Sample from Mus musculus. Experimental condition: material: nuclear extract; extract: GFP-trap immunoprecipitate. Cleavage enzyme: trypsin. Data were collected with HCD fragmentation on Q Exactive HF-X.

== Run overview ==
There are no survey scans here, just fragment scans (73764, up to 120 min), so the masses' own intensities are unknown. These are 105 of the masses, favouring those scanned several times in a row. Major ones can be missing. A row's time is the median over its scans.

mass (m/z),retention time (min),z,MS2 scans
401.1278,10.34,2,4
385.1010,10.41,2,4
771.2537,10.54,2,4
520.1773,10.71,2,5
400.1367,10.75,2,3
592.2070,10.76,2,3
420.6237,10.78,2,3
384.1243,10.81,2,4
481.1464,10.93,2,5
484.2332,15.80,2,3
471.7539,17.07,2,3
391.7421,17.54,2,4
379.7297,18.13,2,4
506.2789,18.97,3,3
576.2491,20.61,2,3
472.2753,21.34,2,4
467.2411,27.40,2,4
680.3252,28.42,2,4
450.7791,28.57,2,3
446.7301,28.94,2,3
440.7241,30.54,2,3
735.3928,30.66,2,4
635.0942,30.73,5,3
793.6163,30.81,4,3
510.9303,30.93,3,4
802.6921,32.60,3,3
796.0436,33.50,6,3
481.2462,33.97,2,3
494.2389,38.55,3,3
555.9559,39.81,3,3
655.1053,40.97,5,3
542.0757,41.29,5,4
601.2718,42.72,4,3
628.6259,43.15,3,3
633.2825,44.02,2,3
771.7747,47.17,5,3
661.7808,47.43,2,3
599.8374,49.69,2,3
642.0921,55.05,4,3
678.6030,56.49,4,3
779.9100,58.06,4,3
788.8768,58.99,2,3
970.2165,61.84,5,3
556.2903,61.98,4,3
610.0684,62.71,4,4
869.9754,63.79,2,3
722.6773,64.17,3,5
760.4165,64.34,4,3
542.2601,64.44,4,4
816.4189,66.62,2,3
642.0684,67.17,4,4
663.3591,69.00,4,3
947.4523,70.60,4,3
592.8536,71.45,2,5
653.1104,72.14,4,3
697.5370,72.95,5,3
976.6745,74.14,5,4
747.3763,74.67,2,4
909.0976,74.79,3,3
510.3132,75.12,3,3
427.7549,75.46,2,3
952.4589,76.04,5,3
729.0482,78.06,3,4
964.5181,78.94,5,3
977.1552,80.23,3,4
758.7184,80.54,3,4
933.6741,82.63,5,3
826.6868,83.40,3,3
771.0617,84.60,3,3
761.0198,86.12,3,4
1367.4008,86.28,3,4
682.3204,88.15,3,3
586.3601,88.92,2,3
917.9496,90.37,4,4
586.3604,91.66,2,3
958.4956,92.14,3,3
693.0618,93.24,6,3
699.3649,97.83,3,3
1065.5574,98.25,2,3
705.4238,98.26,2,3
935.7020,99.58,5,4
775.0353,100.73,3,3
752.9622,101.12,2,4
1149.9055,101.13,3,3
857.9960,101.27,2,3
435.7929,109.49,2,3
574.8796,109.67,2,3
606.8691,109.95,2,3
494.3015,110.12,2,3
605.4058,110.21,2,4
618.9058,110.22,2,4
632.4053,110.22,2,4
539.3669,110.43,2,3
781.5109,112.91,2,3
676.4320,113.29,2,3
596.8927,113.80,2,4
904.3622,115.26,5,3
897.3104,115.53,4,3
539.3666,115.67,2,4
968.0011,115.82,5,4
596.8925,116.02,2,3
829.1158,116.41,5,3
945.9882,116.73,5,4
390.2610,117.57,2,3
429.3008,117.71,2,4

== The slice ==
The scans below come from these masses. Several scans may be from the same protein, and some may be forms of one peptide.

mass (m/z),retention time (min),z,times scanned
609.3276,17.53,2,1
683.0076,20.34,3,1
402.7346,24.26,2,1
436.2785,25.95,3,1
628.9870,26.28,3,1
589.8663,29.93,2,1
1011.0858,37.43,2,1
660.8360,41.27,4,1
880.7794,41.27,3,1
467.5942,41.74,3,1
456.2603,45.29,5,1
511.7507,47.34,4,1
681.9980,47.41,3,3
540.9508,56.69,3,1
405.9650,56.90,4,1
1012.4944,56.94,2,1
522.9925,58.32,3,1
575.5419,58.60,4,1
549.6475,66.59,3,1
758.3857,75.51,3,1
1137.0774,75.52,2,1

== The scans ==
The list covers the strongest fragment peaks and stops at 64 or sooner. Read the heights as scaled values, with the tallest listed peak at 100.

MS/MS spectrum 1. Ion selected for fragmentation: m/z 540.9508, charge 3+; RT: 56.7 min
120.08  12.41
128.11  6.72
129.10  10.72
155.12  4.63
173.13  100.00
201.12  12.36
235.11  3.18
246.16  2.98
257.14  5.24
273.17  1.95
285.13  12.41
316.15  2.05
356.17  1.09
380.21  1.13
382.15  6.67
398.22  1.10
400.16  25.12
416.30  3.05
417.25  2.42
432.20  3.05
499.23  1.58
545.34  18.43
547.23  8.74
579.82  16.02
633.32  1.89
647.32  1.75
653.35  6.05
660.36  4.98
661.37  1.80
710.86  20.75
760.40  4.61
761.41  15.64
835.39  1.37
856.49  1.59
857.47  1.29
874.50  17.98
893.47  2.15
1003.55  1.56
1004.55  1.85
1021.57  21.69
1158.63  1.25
Fragment matches: 416.30 y3, 545.34 y4, 273.17 y4²⁺, 761.41 y6, 874.50 y7, 1021.57 y8, 1158.63 y9, 579.82 y9²⁺, 653.35 y10²⁺, 710.86 y11²⁺, 760.40 y12²⁺, 201.12 b2, 316.15 b3, 129.10 y1-H2O, 856.49 y7-H2O, 857.47 y7-NH3, 173.13 a2, 257.14 internal FH-CO, 285.13 internal FH, 398.22 internal HFL, 400.16 internal DFH, 432.20 internal FHF, 499.23 internal VDFH, 547.23 internal DFHF, 120.08 imm(F)
Matches:
#1 TVDFHFLTDERIK (99%)
Protein: Targeting protein for Xklp2 (Tpx2, A2APB8)

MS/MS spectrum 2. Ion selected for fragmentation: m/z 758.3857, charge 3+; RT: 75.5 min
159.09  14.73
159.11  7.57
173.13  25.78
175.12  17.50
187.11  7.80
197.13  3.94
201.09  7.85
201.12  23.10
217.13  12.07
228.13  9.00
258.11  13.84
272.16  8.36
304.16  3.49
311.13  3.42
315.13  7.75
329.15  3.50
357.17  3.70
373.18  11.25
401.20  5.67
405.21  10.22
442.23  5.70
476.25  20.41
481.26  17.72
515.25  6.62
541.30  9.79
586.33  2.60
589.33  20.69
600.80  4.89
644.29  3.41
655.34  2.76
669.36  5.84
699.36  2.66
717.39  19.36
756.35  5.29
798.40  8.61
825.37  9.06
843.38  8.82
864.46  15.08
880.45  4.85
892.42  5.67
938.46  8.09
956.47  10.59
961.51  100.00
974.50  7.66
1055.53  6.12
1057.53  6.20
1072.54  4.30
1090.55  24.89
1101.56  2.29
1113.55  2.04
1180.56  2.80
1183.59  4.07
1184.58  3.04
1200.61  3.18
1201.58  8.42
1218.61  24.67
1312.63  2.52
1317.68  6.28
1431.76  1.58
Fragment matches: 175.12 y1, 304.16 y2, 405.21 y3, 476.25 y4, 589.33 y5, 717.39 y6, 864.46 y7, 961.51 y8, 481.26 y8²⁺, 1090.55 y9, 1218.61 y10, 1317.68 y11, 201.12 b2, 272.16 b3, 515.25 b5, 756.35 b8, 843.38 b9, 956.47 b10, 1055.53 b11, 1183.59 b12, 1312.63 b13, 1072.54 y9-H2O, 1200.61 y10-H2O, 1201.58 y10-NH3, 600.80 y10-H2O²⁺, 825.37 b9-H2O, 938.46 b10-H2O, 173.13 a2, 201.09 internal AE, 228.13 internal VQ, 258.11 internal QE, 315.13 internal AEN, 329.15 internal PSGS, 373.18 internal PFQ, 442.23 internal PSGSL, 541.30 internal PSGSLV
Matches:
#1 SLAENPSGSLVQEPFQLATER (99%)
Protein: Targeting protein for Xklp2 (Tpx2, A2APB8)

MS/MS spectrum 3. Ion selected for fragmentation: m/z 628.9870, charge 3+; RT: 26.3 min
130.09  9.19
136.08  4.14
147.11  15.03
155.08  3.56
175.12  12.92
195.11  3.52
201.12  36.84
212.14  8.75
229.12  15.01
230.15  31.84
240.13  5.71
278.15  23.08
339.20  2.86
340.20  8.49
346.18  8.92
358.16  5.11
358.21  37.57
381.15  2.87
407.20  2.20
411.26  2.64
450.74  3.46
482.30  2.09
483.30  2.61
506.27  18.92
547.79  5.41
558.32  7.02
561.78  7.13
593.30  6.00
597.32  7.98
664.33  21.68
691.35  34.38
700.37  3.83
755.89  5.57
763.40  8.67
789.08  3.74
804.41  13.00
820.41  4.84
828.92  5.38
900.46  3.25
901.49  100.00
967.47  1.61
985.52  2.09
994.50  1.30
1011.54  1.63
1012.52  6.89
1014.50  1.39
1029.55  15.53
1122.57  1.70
Fragment matches: 147.11 y1, 278.15 y2, 407.20 y3, 593.30 y5, 664.33 y6, 763.40 y7, 900.46 y8, 450.74 y8²⁺, 1014.50 y9, 700.37 y12²⁺, 828.92 y14²⁺, 229.12 b2, 358.16 b3, 561.78 b9²⁺, 804.41 b14²⁺, 130.09 y1-NH3, 755.89 y13-NH3²⁺, 820.41 y14-NH3²⁺, 967.47 b8-H2O, 201.12 a2
Matches:
#1 DLEQKEKNHVASVEMK (99%)
Protein: Targeting protein for Xklp2 (Tpx2, A2APB8)

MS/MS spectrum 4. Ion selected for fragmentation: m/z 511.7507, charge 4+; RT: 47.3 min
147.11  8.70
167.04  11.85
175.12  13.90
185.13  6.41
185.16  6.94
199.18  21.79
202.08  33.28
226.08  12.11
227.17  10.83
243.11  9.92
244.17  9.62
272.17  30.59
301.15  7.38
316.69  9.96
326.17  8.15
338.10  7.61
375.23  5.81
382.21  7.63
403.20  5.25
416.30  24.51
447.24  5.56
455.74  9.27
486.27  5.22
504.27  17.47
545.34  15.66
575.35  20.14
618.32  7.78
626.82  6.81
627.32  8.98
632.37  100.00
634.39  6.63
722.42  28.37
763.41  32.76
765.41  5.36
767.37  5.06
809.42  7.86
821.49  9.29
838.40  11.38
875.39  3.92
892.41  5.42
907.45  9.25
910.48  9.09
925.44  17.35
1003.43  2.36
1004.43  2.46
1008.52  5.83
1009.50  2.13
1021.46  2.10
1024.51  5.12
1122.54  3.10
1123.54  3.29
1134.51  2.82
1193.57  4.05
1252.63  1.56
Fragment matches: 147.11 y1, 416.30 y3, 545.34 y4, 632.37 y5, 316.69 y5²⁺, 763.41 y6, 382.21 y6²⁺, 910.48 y7, 455.74 y7²⁺, 1024.51 y8, 1252.63 y10, 626.82 y10²⁺, 243.11 b2, 1134.51 b9, 447.24 y7-NH3²⁺, 226.08 b2-NH3, 1003.43 b8-NH3, 486.27 internal SELR, 1004.43 b8-NH3 isotope
Matches:
#1 NQEEYKEVNFMSELRK (99%)
Protein: Targeting protein for Xklp2 (Tpx2, A2APB8)
Further peaks fit a co-eluting peptide: SNVFTVVTR [z=2] - 175.12 y1, 202.08 b2, 301.15 b3, 375.23 y3, 575.35 y5, 722.42 y6, 821.49 y7

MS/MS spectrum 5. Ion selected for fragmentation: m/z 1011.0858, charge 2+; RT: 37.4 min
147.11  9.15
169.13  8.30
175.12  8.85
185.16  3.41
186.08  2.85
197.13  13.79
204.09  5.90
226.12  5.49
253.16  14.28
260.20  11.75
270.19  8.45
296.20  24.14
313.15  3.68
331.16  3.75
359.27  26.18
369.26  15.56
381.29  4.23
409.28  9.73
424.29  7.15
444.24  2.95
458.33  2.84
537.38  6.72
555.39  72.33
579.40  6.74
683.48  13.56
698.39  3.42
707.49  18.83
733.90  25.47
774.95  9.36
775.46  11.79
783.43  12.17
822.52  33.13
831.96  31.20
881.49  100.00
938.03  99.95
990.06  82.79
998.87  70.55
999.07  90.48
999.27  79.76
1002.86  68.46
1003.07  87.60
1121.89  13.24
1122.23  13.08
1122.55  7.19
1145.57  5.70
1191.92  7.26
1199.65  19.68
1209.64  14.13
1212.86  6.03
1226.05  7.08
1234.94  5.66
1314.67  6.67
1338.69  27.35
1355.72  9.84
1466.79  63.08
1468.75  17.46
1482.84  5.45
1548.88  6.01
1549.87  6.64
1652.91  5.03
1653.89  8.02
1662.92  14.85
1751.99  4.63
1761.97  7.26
Fragment matches: 147.11 y1, 260.20 y2, 359.27 y3, 458.33 y4, 555.39 y5, 683.48 y6, 1199.65 y10, 1314.67 y11, 1652.91 y14, 1751.99 y15, 270.19 b2, 369.26 b3, 579.40 b5, 707.49 b6, 822.52 b7, 1209.64 b10, 1338.69 b11, 1466.79 b12, 733.90 b12²⁺, 831.96 b14²⁺, 1761.97 b15, 881.49 b15²⁺, 938.03 b16²⁺, 253.16 b2-NH3, 169.13 internal VP-CO, 197.13 internal VP, 296.20 internal PVV, 409.28 internal PVVI, 424.29 internal KPVV
Matches:
#1 IRVPIKDEEEEKPVVIK (99%)
Protein: Targeting protein for Xklp2 (Tpx2, A2APB8)

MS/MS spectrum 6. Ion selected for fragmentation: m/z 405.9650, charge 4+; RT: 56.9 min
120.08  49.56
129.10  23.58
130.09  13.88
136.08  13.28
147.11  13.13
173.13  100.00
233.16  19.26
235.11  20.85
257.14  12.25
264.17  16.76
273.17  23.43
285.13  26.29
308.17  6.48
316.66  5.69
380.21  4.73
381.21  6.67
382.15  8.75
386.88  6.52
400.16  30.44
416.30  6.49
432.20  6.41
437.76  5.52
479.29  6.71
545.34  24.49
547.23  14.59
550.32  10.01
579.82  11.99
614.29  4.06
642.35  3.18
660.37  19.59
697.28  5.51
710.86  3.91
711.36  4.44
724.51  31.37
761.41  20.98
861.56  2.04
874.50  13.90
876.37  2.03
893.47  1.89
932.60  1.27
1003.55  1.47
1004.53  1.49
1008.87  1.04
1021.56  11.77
Same neutral mass as scan 1, in a different charge state and at about the same time. The peaks in common include that scan's y3, y4, y4²⁺, y6, y7, y8, y9²⁺ and y11²⁺.
Fragment matches: 147.11 y1, 416.30 y3, 545.34 y4, 273.17 y4²⁺, 660.37 y5, 761.41 y6, 381.21 y6²⁺, 874.50 y7, 437.76 y7²⁺, 1021.56 y8, 579.82 y9²⁺, 386.88 y9³⁺, 710.86 y11²⁺, 129.10 y1-H2O, 130.09 y1-NH3, 264.17 y4-H2O²⁺, 642.35 y5-H2O, 1003.55 y8-H2O, 1004.53 y8-NH3, 173.13 a2, 257.14 internal FH-CO, 285.13 internal FH, 400.16 internal DFH, 432.20 internal FHF, 547.23 internal DFHF, 120.08 imm(F), 711.36 y11²⁺ isotope
Matches:
#1 TVDFHFLTDERIK (99%)
Protein: Targeting protein for Xklp2 (Tpx2, A2APB8)

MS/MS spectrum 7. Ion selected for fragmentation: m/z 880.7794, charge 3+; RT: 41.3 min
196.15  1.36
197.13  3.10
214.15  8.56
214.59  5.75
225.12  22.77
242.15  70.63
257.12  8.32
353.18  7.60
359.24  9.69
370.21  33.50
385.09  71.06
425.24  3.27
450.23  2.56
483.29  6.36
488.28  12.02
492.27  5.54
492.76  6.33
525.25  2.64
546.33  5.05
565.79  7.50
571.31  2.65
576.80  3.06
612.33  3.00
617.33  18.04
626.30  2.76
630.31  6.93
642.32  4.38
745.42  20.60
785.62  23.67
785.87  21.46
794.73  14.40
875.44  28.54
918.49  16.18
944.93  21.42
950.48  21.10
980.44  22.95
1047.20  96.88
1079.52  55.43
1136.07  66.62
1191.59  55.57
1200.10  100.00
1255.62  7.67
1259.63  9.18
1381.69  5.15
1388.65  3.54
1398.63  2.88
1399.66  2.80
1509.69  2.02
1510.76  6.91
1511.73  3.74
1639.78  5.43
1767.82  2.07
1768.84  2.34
Fragment matches: 359.24 y3, 488.28 y4, 617.33 y5, 745.42 y6, 565.79 y9²⁺, 1259.63 y10, 630.31 y10²⁺, 1388.65 y11, 950.48 y15²⁺, 1079.52 y17²⁺, 1136.07 y18²⁺, 1200.10 y19²⁺, 242.15 b2, 370.21 b3, 483.29 b4, 612.33 b5, 1381.69 b11, 1510.76 b12, 1639.78 b13, 492.27 y8-H2O²⁺, 492.76 y8-NH3²⁺, 1191.59 y19-NH3²⁺, 1255.62 y20-NH3²⁺, 225.12 b2-NH3, 353.18 b3-NH3, 875.44 b14-H2O²⁺, 214.15 a2, 257.12 internal QQ
Matches:
#1 LQQLEEVRQQEEEQQKEELAR (99%)
Protein: Targeting protein for Xklp2 (Tpx2, A2APB8)

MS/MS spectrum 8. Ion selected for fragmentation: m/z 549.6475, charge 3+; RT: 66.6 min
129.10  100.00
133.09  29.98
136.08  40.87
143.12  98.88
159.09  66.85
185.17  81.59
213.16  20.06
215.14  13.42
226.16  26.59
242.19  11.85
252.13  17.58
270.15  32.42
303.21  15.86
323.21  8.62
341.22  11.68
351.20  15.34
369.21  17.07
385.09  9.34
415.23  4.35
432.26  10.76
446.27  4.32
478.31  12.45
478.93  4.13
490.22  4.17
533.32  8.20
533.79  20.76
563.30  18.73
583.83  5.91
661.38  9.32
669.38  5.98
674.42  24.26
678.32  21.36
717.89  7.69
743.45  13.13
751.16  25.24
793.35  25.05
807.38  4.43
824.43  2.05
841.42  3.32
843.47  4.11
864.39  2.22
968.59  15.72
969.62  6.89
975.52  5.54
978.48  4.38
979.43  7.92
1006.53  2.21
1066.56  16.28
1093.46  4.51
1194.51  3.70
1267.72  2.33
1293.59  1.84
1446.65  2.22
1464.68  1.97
Fragment matches: 478.31 y4, 674.42 y6, 841.42 y7, 1066.56 y9, 533.79 y9²⁺, 717.89 y13²⁺, 478.93 y13³⁺, 213.16 b2, 129.10 y1-H2O, 242.19 y2-H2O, 743.45 y7-H3PO4, 968.59 y9-H3PO4, 185.17 a2, 252.13 internal PAT-H2O, 270.15 internal PAT, 369.21 internal PATV, 415.23 internal PVFA
Matches:
#1 VIPATVPKS[+79.9663]PVFALK (90%)
Protein: Targeting protein for Xklp2 (Tpx2, A2APB8)

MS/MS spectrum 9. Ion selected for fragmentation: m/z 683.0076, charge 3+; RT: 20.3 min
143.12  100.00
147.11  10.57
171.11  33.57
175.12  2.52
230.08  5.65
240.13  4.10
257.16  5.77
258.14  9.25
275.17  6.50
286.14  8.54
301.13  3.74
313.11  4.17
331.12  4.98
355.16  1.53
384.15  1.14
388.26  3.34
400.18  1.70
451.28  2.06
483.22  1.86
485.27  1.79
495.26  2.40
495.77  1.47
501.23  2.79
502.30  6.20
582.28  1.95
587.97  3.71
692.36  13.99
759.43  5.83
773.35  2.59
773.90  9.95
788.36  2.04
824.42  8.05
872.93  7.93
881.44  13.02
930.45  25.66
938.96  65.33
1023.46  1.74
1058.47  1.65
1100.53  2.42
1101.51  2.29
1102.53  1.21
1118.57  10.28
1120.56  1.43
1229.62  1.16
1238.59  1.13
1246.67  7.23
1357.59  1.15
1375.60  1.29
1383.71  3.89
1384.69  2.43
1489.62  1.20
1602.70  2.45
Fragment matches: 147.11 y1, 275.17 y2, 388.26 y3, 502.30 y4, 759.43 y6, 495.26 y8²⁺, 1118.57 y9, 1246.67 y10, 1383.71 y11, 692.36 y11²⁺, 773.90 y12²⁺, 824.42 y13²⁺, 881.44 y14²⁺, 587.97 y14³⁺, 938.96 y15²⁺, 171.11 b2, 286.14 b3, 400.18 b4, 501.23 b5, 257.16 y2-H2O, 485.27 y4-NH3, 872.93 y14-NH3²⁺, 930.45 y15-NH3²⁺, 483.22 b5-H2O, 143.12 a2, 258.14 a3, 230.08 internal DN, 301.13 internal YH, 313.11 internal DNT-H2O, 331.12 internal DNT
Matches:
#1 AVDNTYHKETEKENLQK (99%)
Protein: Targeting protein for Xklp2 (Tpx2, A2APB8)

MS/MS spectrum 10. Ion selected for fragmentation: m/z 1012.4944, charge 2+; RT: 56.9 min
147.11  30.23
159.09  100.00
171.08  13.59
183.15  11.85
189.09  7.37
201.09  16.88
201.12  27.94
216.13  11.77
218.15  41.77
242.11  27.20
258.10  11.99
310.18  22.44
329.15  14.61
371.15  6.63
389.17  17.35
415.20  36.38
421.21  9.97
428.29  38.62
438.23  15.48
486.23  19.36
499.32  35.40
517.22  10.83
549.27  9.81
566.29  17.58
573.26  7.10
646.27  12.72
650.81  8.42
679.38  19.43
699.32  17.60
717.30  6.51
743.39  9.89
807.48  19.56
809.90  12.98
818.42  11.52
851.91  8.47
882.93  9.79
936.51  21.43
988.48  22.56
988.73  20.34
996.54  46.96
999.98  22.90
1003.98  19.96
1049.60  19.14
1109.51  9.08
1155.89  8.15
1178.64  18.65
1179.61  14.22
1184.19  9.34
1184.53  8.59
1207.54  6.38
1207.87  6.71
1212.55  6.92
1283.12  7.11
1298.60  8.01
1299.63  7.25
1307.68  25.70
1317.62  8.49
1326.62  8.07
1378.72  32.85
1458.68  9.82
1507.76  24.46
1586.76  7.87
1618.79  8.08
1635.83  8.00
Fragment matches: 147.11 y1, 310.18 y2, 438.23 y3, 566.29 y4, 679.38 y5, 807.48 y6, 936.51 y7, 1049.60 y8, 1178.64 y9, 1307.68 y10, 1378.72 y11, 1507.76 y12, 1635.83 y13, 818.42 y13²⁺, 882.93 y14²⁺, 189.09 b2, 389.17 b4, 517.22 b5, 646.27 b6, 717.30 b7, 1458.68 b13, 1586.76 b14, 421.21 y3-NH3, 549.27 y4-NH3, 1618.79 y13-NH3, 809.90 y13-NH3²⁺, 171.08 b2-H2O, 242.11 b3-H2O, 371.15 b4-H2O, 1003.98 p-NH3²⁺, 201.09 internal AE, 329.15 internal AEQ
Matches:
#1 STAEQEAEELEKLQQYK (99%)
Protein: Targeting protein for Xklp2 (Tpx2, A2APB8)

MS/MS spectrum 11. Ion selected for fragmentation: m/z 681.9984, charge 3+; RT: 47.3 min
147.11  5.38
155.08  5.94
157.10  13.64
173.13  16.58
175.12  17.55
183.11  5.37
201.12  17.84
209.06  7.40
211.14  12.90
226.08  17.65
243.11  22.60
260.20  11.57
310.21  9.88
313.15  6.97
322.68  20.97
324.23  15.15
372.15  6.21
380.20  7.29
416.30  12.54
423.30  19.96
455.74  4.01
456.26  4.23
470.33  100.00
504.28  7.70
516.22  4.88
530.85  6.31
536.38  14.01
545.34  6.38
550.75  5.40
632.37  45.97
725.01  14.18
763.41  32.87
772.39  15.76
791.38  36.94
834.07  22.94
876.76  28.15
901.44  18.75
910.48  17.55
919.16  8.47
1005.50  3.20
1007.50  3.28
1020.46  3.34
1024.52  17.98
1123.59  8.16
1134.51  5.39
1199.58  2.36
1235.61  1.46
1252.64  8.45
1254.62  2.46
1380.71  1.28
The same neutral mass as scan 4, at another charge and at about the same time. The peaks in common include that scan's y3, y4, y5, y6, y7, y7²⁺, y8 and y10.
Fragment matches: 147.11 y1, 416.30 y3, 545.34 y4, 632.37 y5, 763.41 y6, 910.48 y7, 455.74 y7²⁺, 1024.52 y8, 1123.59 y9, 1252.64 y10, 901.44 y14²⁺, 243.11 b2, 372.15 b3, 1020.46 b8, 1134.51 b9, 1007.50 y8-NH3, 1235.61 y10-NH3, 226.08 b2-NH3
Matches:
#1 NQEEYKEVNFMSELRK (99%)
Protein: Targeting protein for Xklp2 (Tpx2, A2APB8)

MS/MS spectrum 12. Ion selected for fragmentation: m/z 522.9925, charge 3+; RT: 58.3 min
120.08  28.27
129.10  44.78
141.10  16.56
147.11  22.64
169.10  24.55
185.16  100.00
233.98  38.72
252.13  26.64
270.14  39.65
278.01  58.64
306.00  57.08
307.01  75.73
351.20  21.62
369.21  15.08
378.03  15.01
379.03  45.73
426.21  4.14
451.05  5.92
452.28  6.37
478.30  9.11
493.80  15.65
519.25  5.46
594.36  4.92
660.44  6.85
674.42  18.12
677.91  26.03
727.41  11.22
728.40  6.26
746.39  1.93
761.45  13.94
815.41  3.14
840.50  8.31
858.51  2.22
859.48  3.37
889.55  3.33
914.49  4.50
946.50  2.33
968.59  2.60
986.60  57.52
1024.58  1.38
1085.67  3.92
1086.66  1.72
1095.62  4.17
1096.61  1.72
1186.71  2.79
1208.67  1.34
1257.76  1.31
Relative to scan 8, the neutral mass is about 79.97 Da lighter. Recurring here: that scan's y4 and y6. Moved by the same mass, divided by the ion's charge: that scan's y7 to 761.45, y9 to 986.60, y9²⁺ to 493.80, y13²⁺ to 677.91, y13³⁺ to 452.28.
Fragment matches: 147.11 y1, 478.30 y4, 674.42 y6, 761.45 y7, 889.55 y8, 986.60 y9, 493.80 y9²⁺, 1085.67 y10, 1186.71 y11, 1257.76 y12, 677.91 y13²⁺, 452.28 y13³⁺, 129.10 y1-H2O, 968.59 y9-H2O, 185.16 a2, 252.13 internal PAT-H2O, 270.14 internal PAT, 369.21 internal PATV, 594.36 internal PATVPK, 120.08 imm(F)
Matches:
#1 VIPATVPKSPVFALK (99%)
Protein: Targeting protein for Xklp2 (Tpx2, A2APB8)

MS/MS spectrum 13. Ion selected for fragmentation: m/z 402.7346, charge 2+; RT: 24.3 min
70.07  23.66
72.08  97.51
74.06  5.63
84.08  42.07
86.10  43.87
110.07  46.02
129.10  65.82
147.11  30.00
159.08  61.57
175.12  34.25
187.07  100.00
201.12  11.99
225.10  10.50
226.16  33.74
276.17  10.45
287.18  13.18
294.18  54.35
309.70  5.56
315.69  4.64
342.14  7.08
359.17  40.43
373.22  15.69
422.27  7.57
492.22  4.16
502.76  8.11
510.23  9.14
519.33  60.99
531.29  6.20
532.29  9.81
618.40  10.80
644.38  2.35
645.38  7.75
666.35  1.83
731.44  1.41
Fragment matches: 147.11 y1, 294.18 y2, 422.27 y3, 519.33 y4, 618.40 y5, 309.70 y5²⁺, 187.07 b2, 129.10 y1-H2O, 276.17 y2-H2O, 159.08 a2, 226.16 internal PK, 373.22 internal PKF, 70.07 imm(P), 72.08 imm(V), 84.08 imm(K-NH3)
Matches:
#1 GEVPKFK (99%)
Protein: Targeting protein for Xklp2 (Tpx2, A2APB8)

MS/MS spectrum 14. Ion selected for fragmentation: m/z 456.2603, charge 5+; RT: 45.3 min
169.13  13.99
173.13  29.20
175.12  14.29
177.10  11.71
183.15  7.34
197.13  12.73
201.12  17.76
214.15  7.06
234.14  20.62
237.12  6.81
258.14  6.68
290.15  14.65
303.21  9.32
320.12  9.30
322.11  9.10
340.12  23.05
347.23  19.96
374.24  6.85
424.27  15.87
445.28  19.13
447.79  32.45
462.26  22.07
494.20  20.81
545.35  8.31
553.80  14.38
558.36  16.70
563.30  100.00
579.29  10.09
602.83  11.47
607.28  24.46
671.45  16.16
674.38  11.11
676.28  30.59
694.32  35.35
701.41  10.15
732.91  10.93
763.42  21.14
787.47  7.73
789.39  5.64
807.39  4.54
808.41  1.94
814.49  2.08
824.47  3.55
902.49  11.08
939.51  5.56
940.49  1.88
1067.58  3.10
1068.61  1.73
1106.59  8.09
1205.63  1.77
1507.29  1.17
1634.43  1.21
Fragment matches: 175.12 y1, 303.21 y2, 674.38 y5, 787.47 y6, 902.49 y7, 1106.59 y9, 553.80 y9²⁺, 424.27 b4
Matches:
#1 RAPVKPPTQPVGFDLEIEKR (90%)
Protein: Targeting protein for Xklp2 (Tpx2, A2APB8)
Further peaks fit a co-eluting peptide: SDHPGISITDLSK [z=3] - 234.14 y2, 340.12 b3, 347.23 y3, 462.26 y4, 494.20 b5, 563.30 y5, 607.28 b6, 694.32 b7, 763.42 y7

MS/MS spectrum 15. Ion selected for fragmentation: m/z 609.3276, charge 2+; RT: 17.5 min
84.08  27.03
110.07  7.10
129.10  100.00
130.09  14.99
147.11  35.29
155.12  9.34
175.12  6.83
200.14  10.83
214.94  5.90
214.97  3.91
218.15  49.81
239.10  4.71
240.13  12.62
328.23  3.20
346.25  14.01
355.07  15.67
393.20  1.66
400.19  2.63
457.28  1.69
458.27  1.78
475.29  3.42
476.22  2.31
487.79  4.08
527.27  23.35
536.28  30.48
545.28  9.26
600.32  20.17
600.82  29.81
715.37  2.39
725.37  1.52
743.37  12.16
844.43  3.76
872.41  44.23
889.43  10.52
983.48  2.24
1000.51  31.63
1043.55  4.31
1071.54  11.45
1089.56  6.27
Fragment matches: 147.11 y1, 218.15 y2, 346.25 y3, 475.29 y4, 487.79 y8²⁺, 400.19 b3, 743.37 b6, 872.41 b7, 1000.51 b8, 1071.54 b9, 536.28 b9²⁺, 129.10 y1-H2O, 130.09 y1-NH3, 200.14 y2-H2O, 328.23 y3-H2O, 457.28 y4-H2O, 983.48 b8-NH3, 527.27 b9-H2O²⁺, 715.37 a6, 1043.55 a9, 600.32 p-H2O²⁺, 600.82 p-NH3²⁺, 84.08 imm(K-NH3)
Matches:
#1 NERETLEKAK (99%)
Protein: Targeting protein for Xklp2 (Tpx2, A2APB8)

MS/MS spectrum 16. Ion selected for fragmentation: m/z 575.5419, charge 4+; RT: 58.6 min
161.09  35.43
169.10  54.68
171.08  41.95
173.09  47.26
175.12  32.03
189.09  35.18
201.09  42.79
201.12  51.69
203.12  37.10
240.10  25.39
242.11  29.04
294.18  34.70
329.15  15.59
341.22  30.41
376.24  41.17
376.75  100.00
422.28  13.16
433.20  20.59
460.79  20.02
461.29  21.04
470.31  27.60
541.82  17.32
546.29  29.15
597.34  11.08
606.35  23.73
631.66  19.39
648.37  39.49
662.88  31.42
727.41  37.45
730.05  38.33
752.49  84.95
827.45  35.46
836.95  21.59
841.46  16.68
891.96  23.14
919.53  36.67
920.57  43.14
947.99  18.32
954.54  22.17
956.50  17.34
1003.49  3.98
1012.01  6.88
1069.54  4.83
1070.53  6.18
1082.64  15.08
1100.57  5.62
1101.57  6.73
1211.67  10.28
Relative to scan 10, the neutral mass is about 275.16 Da heavier. The peaks in common include scan 10's b2. Shifted by that mass: scan 10's y1 to 422.28 (y3 here), y4 to 841.46 (y6 here), y5 to 954.54 (y7 here), y6 to 1082.64 (y8 here), y7 to 1211.67 (y9 here).
Fragment matches: 294.18 y2, 422.28 y3, 841.46 y6, 954.54 y7, 1082.64 y8, 541.82 y8²⁺, 1211.67 y9, 606.35 y9²⁺, 662.88 y10²⁺, 727.41 y11²⁺, 827.45 y13²⁺, 891.96 y14²⁺, 189.09 b2, 1003.49 b17²⁺, 597.34 y9-H2O²⁺, 1012.01 y16-NH3²⁺, 171.08 b2-H2O, 242.11 b3-H2O, 161.09 a2, 329.15 internal AEQ
Matches:
#1 STAEQEAEELEKLQQYKFK (99%)
Protein: Targeting protein for Xklp2 (Tpx2, A2APB8)

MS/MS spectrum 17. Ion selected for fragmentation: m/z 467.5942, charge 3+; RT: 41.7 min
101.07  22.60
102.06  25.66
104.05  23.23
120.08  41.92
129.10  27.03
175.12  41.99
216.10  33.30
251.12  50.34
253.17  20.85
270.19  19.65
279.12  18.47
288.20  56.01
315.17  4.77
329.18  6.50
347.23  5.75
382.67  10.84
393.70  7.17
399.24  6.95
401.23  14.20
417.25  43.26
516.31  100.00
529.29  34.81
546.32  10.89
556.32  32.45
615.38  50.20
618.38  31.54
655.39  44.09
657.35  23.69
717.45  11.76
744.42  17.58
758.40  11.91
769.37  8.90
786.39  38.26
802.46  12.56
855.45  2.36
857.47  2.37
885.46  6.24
Fragment matches: 175.12 y1, 288.20 y2, 417.25 y3, 516.31 y4, 615.38 y5, 744.42 y6, 270.19 b2, 401.23 b3, 529.29 b4, 657.35 b5, 329.18 b5²⁺, 786.39 b6, 393.70 b6²⁺, 885.46 b7, 399.24 y3-H2O, 253.17 b2-NH3, 769.37 b6-NH3, 758.40 a6, 101.07 imm(Q), 102.06 imm(E), 104.05 imm(M)
Matches:
#1 LRMQQEVVELR (99%)
Protein: Targeting protein for Xklp2 (Tpx2, A2APB8)
Further peaks fit a co-eluting peptide: SGAVASLLSK [z=2] - 216.10 b3, 347.23 y3, 618.38 y6, 717.45 y7

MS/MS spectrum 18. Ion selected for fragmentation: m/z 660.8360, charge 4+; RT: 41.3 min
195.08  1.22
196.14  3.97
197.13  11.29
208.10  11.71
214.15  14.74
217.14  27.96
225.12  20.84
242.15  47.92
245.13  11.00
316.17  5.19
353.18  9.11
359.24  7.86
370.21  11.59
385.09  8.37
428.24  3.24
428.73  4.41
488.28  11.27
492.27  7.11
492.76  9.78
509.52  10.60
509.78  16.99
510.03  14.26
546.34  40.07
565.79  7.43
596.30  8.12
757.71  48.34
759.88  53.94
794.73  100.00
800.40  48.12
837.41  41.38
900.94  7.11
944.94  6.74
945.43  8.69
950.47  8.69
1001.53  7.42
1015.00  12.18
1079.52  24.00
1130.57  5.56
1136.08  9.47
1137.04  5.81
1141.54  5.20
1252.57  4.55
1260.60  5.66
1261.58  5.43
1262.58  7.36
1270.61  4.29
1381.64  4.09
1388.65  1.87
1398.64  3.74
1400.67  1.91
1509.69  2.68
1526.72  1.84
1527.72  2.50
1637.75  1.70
Same neutral mass as scan 7, in a different charge state and at about the same time. Shared peaks include that scan's b3, y3, y4, y9²⁺, y11, y15²⁺, y17²⁺ and y18²⁺.
Fragment matches: 359.24 y3, 488.28 y4, 1001.53 y8, 1130.57 y9, 565.79 y9²⁺, 1388.65 y11, 900.94 y14²⁺, 950.47 y15²⁺, 1015.00 y16²⁺, 1079.52 y17²⁺, 1136.08 y18²⁺, 757.71 y18³⁺, 800.40 y19³⁺, 242.15 b2, 370.21 b3, 1141.54 b18²⁺, 428.24 y7-H2O²⁺, 428.73 y7-NH3²⁺, 492.27 y8-H2O²⁺, 492.76 y8-NH3²⁺, 225.12 b2-NH3, 353.18 b3-NH3, 214.15 a2
Matches:
#1 LQQLEEVRQQEEEQQKEELAR (99%)
Protein: Targeting protein for Xklp2 (Tpx2, A2APB8)

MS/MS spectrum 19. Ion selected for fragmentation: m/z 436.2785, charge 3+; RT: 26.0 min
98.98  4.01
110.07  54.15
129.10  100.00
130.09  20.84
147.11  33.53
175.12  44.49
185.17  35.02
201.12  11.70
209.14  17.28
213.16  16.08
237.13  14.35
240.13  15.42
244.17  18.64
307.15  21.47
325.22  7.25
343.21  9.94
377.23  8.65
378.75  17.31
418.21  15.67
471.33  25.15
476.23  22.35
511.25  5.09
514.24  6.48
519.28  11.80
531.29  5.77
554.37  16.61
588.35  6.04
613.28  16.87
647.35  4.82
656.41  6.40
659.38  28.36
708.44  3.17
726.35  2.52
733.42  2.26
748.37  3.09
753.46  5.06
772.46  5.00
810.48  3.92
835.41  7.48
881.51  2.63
Fragment matches: 147.11 y1, 471.33 y4, 656.41 y6, 753.46 y7, 377.23 y7²⁺, 810.48 y8, 881.51 y9, 554.37 b6, 708.44 b8, 129.10 y1-H2O, 130.09 y1-NH3
Matches:
#1 KLALAGPGQPVKK (99%)
Protein: Targeting protein for Xklp2 (Tpx2, A2APB8)

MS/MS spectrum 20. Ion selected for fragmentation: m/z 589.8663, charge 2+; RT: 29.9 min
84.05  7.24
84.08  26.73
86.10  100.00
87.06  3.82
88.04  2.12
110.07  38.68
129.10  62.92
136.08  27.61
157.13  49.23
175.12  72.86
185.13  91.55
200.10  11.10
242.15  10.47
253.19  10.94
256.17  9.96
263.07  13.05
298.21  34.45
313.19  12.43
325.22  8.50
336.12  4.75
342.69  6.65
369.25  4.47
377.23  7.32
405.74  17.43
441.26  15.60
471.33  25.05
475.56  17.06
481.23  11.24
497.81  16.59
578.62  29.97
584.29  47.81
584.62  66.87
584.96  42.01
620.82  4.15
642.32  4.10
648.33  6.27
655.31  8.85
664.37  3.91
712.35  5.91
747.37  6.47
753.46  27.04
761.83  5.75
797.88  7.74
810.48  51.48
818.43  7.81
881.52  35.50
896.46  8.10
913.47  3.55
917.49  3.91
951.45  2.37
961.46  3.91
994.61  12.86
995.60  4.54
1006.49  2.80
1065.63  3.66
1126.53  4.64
Compared with scan 19, this peptide measures about 128.10 Da lighter. Shared peaks include scan 19's y4, y7, y7²⁺, y8 and y9.
Fragment matches: 471.33 y4, 753.46 y7, 377.23 y7²⁺, 810.48 y8, 405.74 y8²⁺, 881.52 y9, 441.26 y9²⁺, 994.61 y10, 497.81 y10²⁺, 185.13 b2, 298.21 b3, 369.25 b4, 129.10 y1-H2O, 157.13 a2, 242.15 internal LAG, 256.17 internal ALA, 313.19 internal ALAG, 325.22 internal PVK, 84.05 imm(Q-NH3), 84.08 imm(K-NH3), 86.10 imm(L/I)
Matches:
#1 LALAGPGQPVKK (99%)
Protein: Targeting protein for Xklp2 (Tpx2, A2APB8)

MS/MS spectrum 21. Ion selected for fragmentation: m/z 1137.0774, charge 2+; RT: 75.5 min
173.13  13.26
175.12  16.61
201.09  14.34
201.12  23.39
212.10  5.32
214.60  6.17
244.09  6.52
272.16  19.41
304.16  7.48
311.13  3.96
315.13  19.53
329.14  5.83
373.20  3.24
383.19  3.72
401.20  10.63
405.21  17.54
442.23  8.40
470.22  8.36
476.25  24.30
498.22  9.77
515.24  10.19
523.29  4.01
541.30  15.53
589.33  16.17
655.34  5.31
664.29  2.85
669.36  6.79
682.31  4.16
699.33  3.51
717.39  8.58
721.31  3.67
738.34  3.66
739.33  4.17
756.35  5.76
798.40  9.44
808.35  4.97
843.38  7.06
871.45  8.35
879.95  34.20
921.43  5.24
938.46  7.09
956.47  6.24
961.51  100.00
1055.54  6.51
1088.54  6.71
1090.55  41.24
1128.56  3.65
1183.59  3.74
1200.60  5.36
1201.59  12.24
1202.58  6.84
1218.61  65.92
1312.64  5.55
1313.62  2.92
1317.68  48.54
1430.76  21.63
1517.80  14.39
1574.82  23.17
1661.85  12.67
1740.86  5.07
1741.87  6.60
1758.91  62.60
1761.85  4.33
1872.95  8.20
The same neutral mass as scan 2, at another charge and at about the same time. Recurring here: that scan's y3, y4, y5, y6, y8, y9, y10 and y11.
Fragment matches: 175.12 y1, 304.16 y2, 405.21 y3, 476.25 y4, 589.33 y5, 717.39 y6, 961.51 y8, 1090.55 y9, 1218.61 y10, 1317.68 y11, 1430.76 y12, 1517.80 y13, 1574.82 y14, 1661.85 y15, 1758.91 y16, 879.95 y16²⁺, 1872.95 y17, 201.12 b2, 272.16 b3, 401.20 b4, 515.24 b5, 699.33 b7, 756.35 b8, 843.38 b9, 956.47 b10, 1055.54 b11, 1183.59 b12, 1312.64 b13, 1200.60 y10-H2O, 1201.59 y10-NH3, 1741.87 y16-NH3, 871.45 y16-NH3²⁺, 383.19 b4-H2O, 498.22 b5-NH3, 682.31 b7-NH3, 738.34 b8-H2O, 739.33 b8-NH3, 938.46 b10-H2O, 173.13 a2, 1128.56 p-NH3²⁺, 201.09 internal AE, 212.10 internal NP, 244.09 internal EN, 315.13 internal AEN, 329.14 internal PSGS, 442.23 internal PSGSL, 541.30 internal PSGSLV
Matches:
#1 SLAENPSGSLVQEPFQLATER (99%)
Protein: Targeting protein for Xklp2 (Tpx2, A2APB8)

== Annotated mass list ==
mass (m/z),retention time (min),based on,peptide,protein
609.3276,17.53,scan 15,NERETLEKAK,Tpx2
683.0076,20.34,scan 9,AVDNTYHKETEKENLQK,Tpx2
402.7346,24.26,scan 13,GEVPKFK,Tpx2
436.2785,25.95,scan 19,KLALAGPGQPVKK,Tpx2
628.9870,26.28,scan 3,DLEQKEKNHVASVEMK,Tpx2
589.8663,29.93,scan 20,LALAGPGQPVKK,Tpx2
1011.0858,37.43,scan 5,IRVPIKDEEEEKPVVIK,Tpx2
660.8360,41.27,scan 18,LQQLEEVRQQEEEQQKEELAR,Tpx2
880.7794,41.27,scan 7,LQQLEEVRQQEEEQQKEELAR,Tpx2
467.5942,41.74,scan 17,LRMQQEVVELR,Tpx2
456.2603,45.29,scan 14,RAPVKPPTQPVGFDLEIEKR,Tpx2
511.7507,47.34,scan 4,NQEEYKEVNFMSELRK,Tpx2
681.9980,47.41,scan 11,NQEEYKEVNFMSELRK,Tpx2
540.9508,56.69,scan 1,TVDFHFLTDERIK,Tpx2
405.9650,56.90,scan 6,TVDFHFLTDERIK,Tpx2
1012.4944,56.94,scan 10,STAEQEAEELEKLQQYK,Tpx2
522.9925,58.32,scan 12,VIPATVPKSPVFALK,Tpx2
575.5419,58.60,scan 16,STAEQEAEELEKLQQYKFK,Tpx2
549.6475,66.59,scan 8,VIPATVPKS[+79.9663]PVFALK,Tpx2
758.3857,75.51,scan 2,SLAENPSGSLVQEPFQLATER,Tpx2
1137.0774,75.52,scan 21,SLAENPSGSLVQEPFQLATER,Tpx2

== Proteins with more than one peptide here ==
- Scans 1, 2, 3, 4, 5, 6, 7, 8, 9, 10, 11, 12, 13, 14, 15, 16, 17, 18, 19, 20 and 21: 16 peptides of Targeting protein for Xklp2 (Tpx2, A2APB8). These scans cover residues 76-92, 129-144, 184-193, 221-231, 239-251, 259-271, 276-291, 385-403, 421-440, 478-492, 495-511, 560-566, 645-665 and 685-705 of its 745 residues.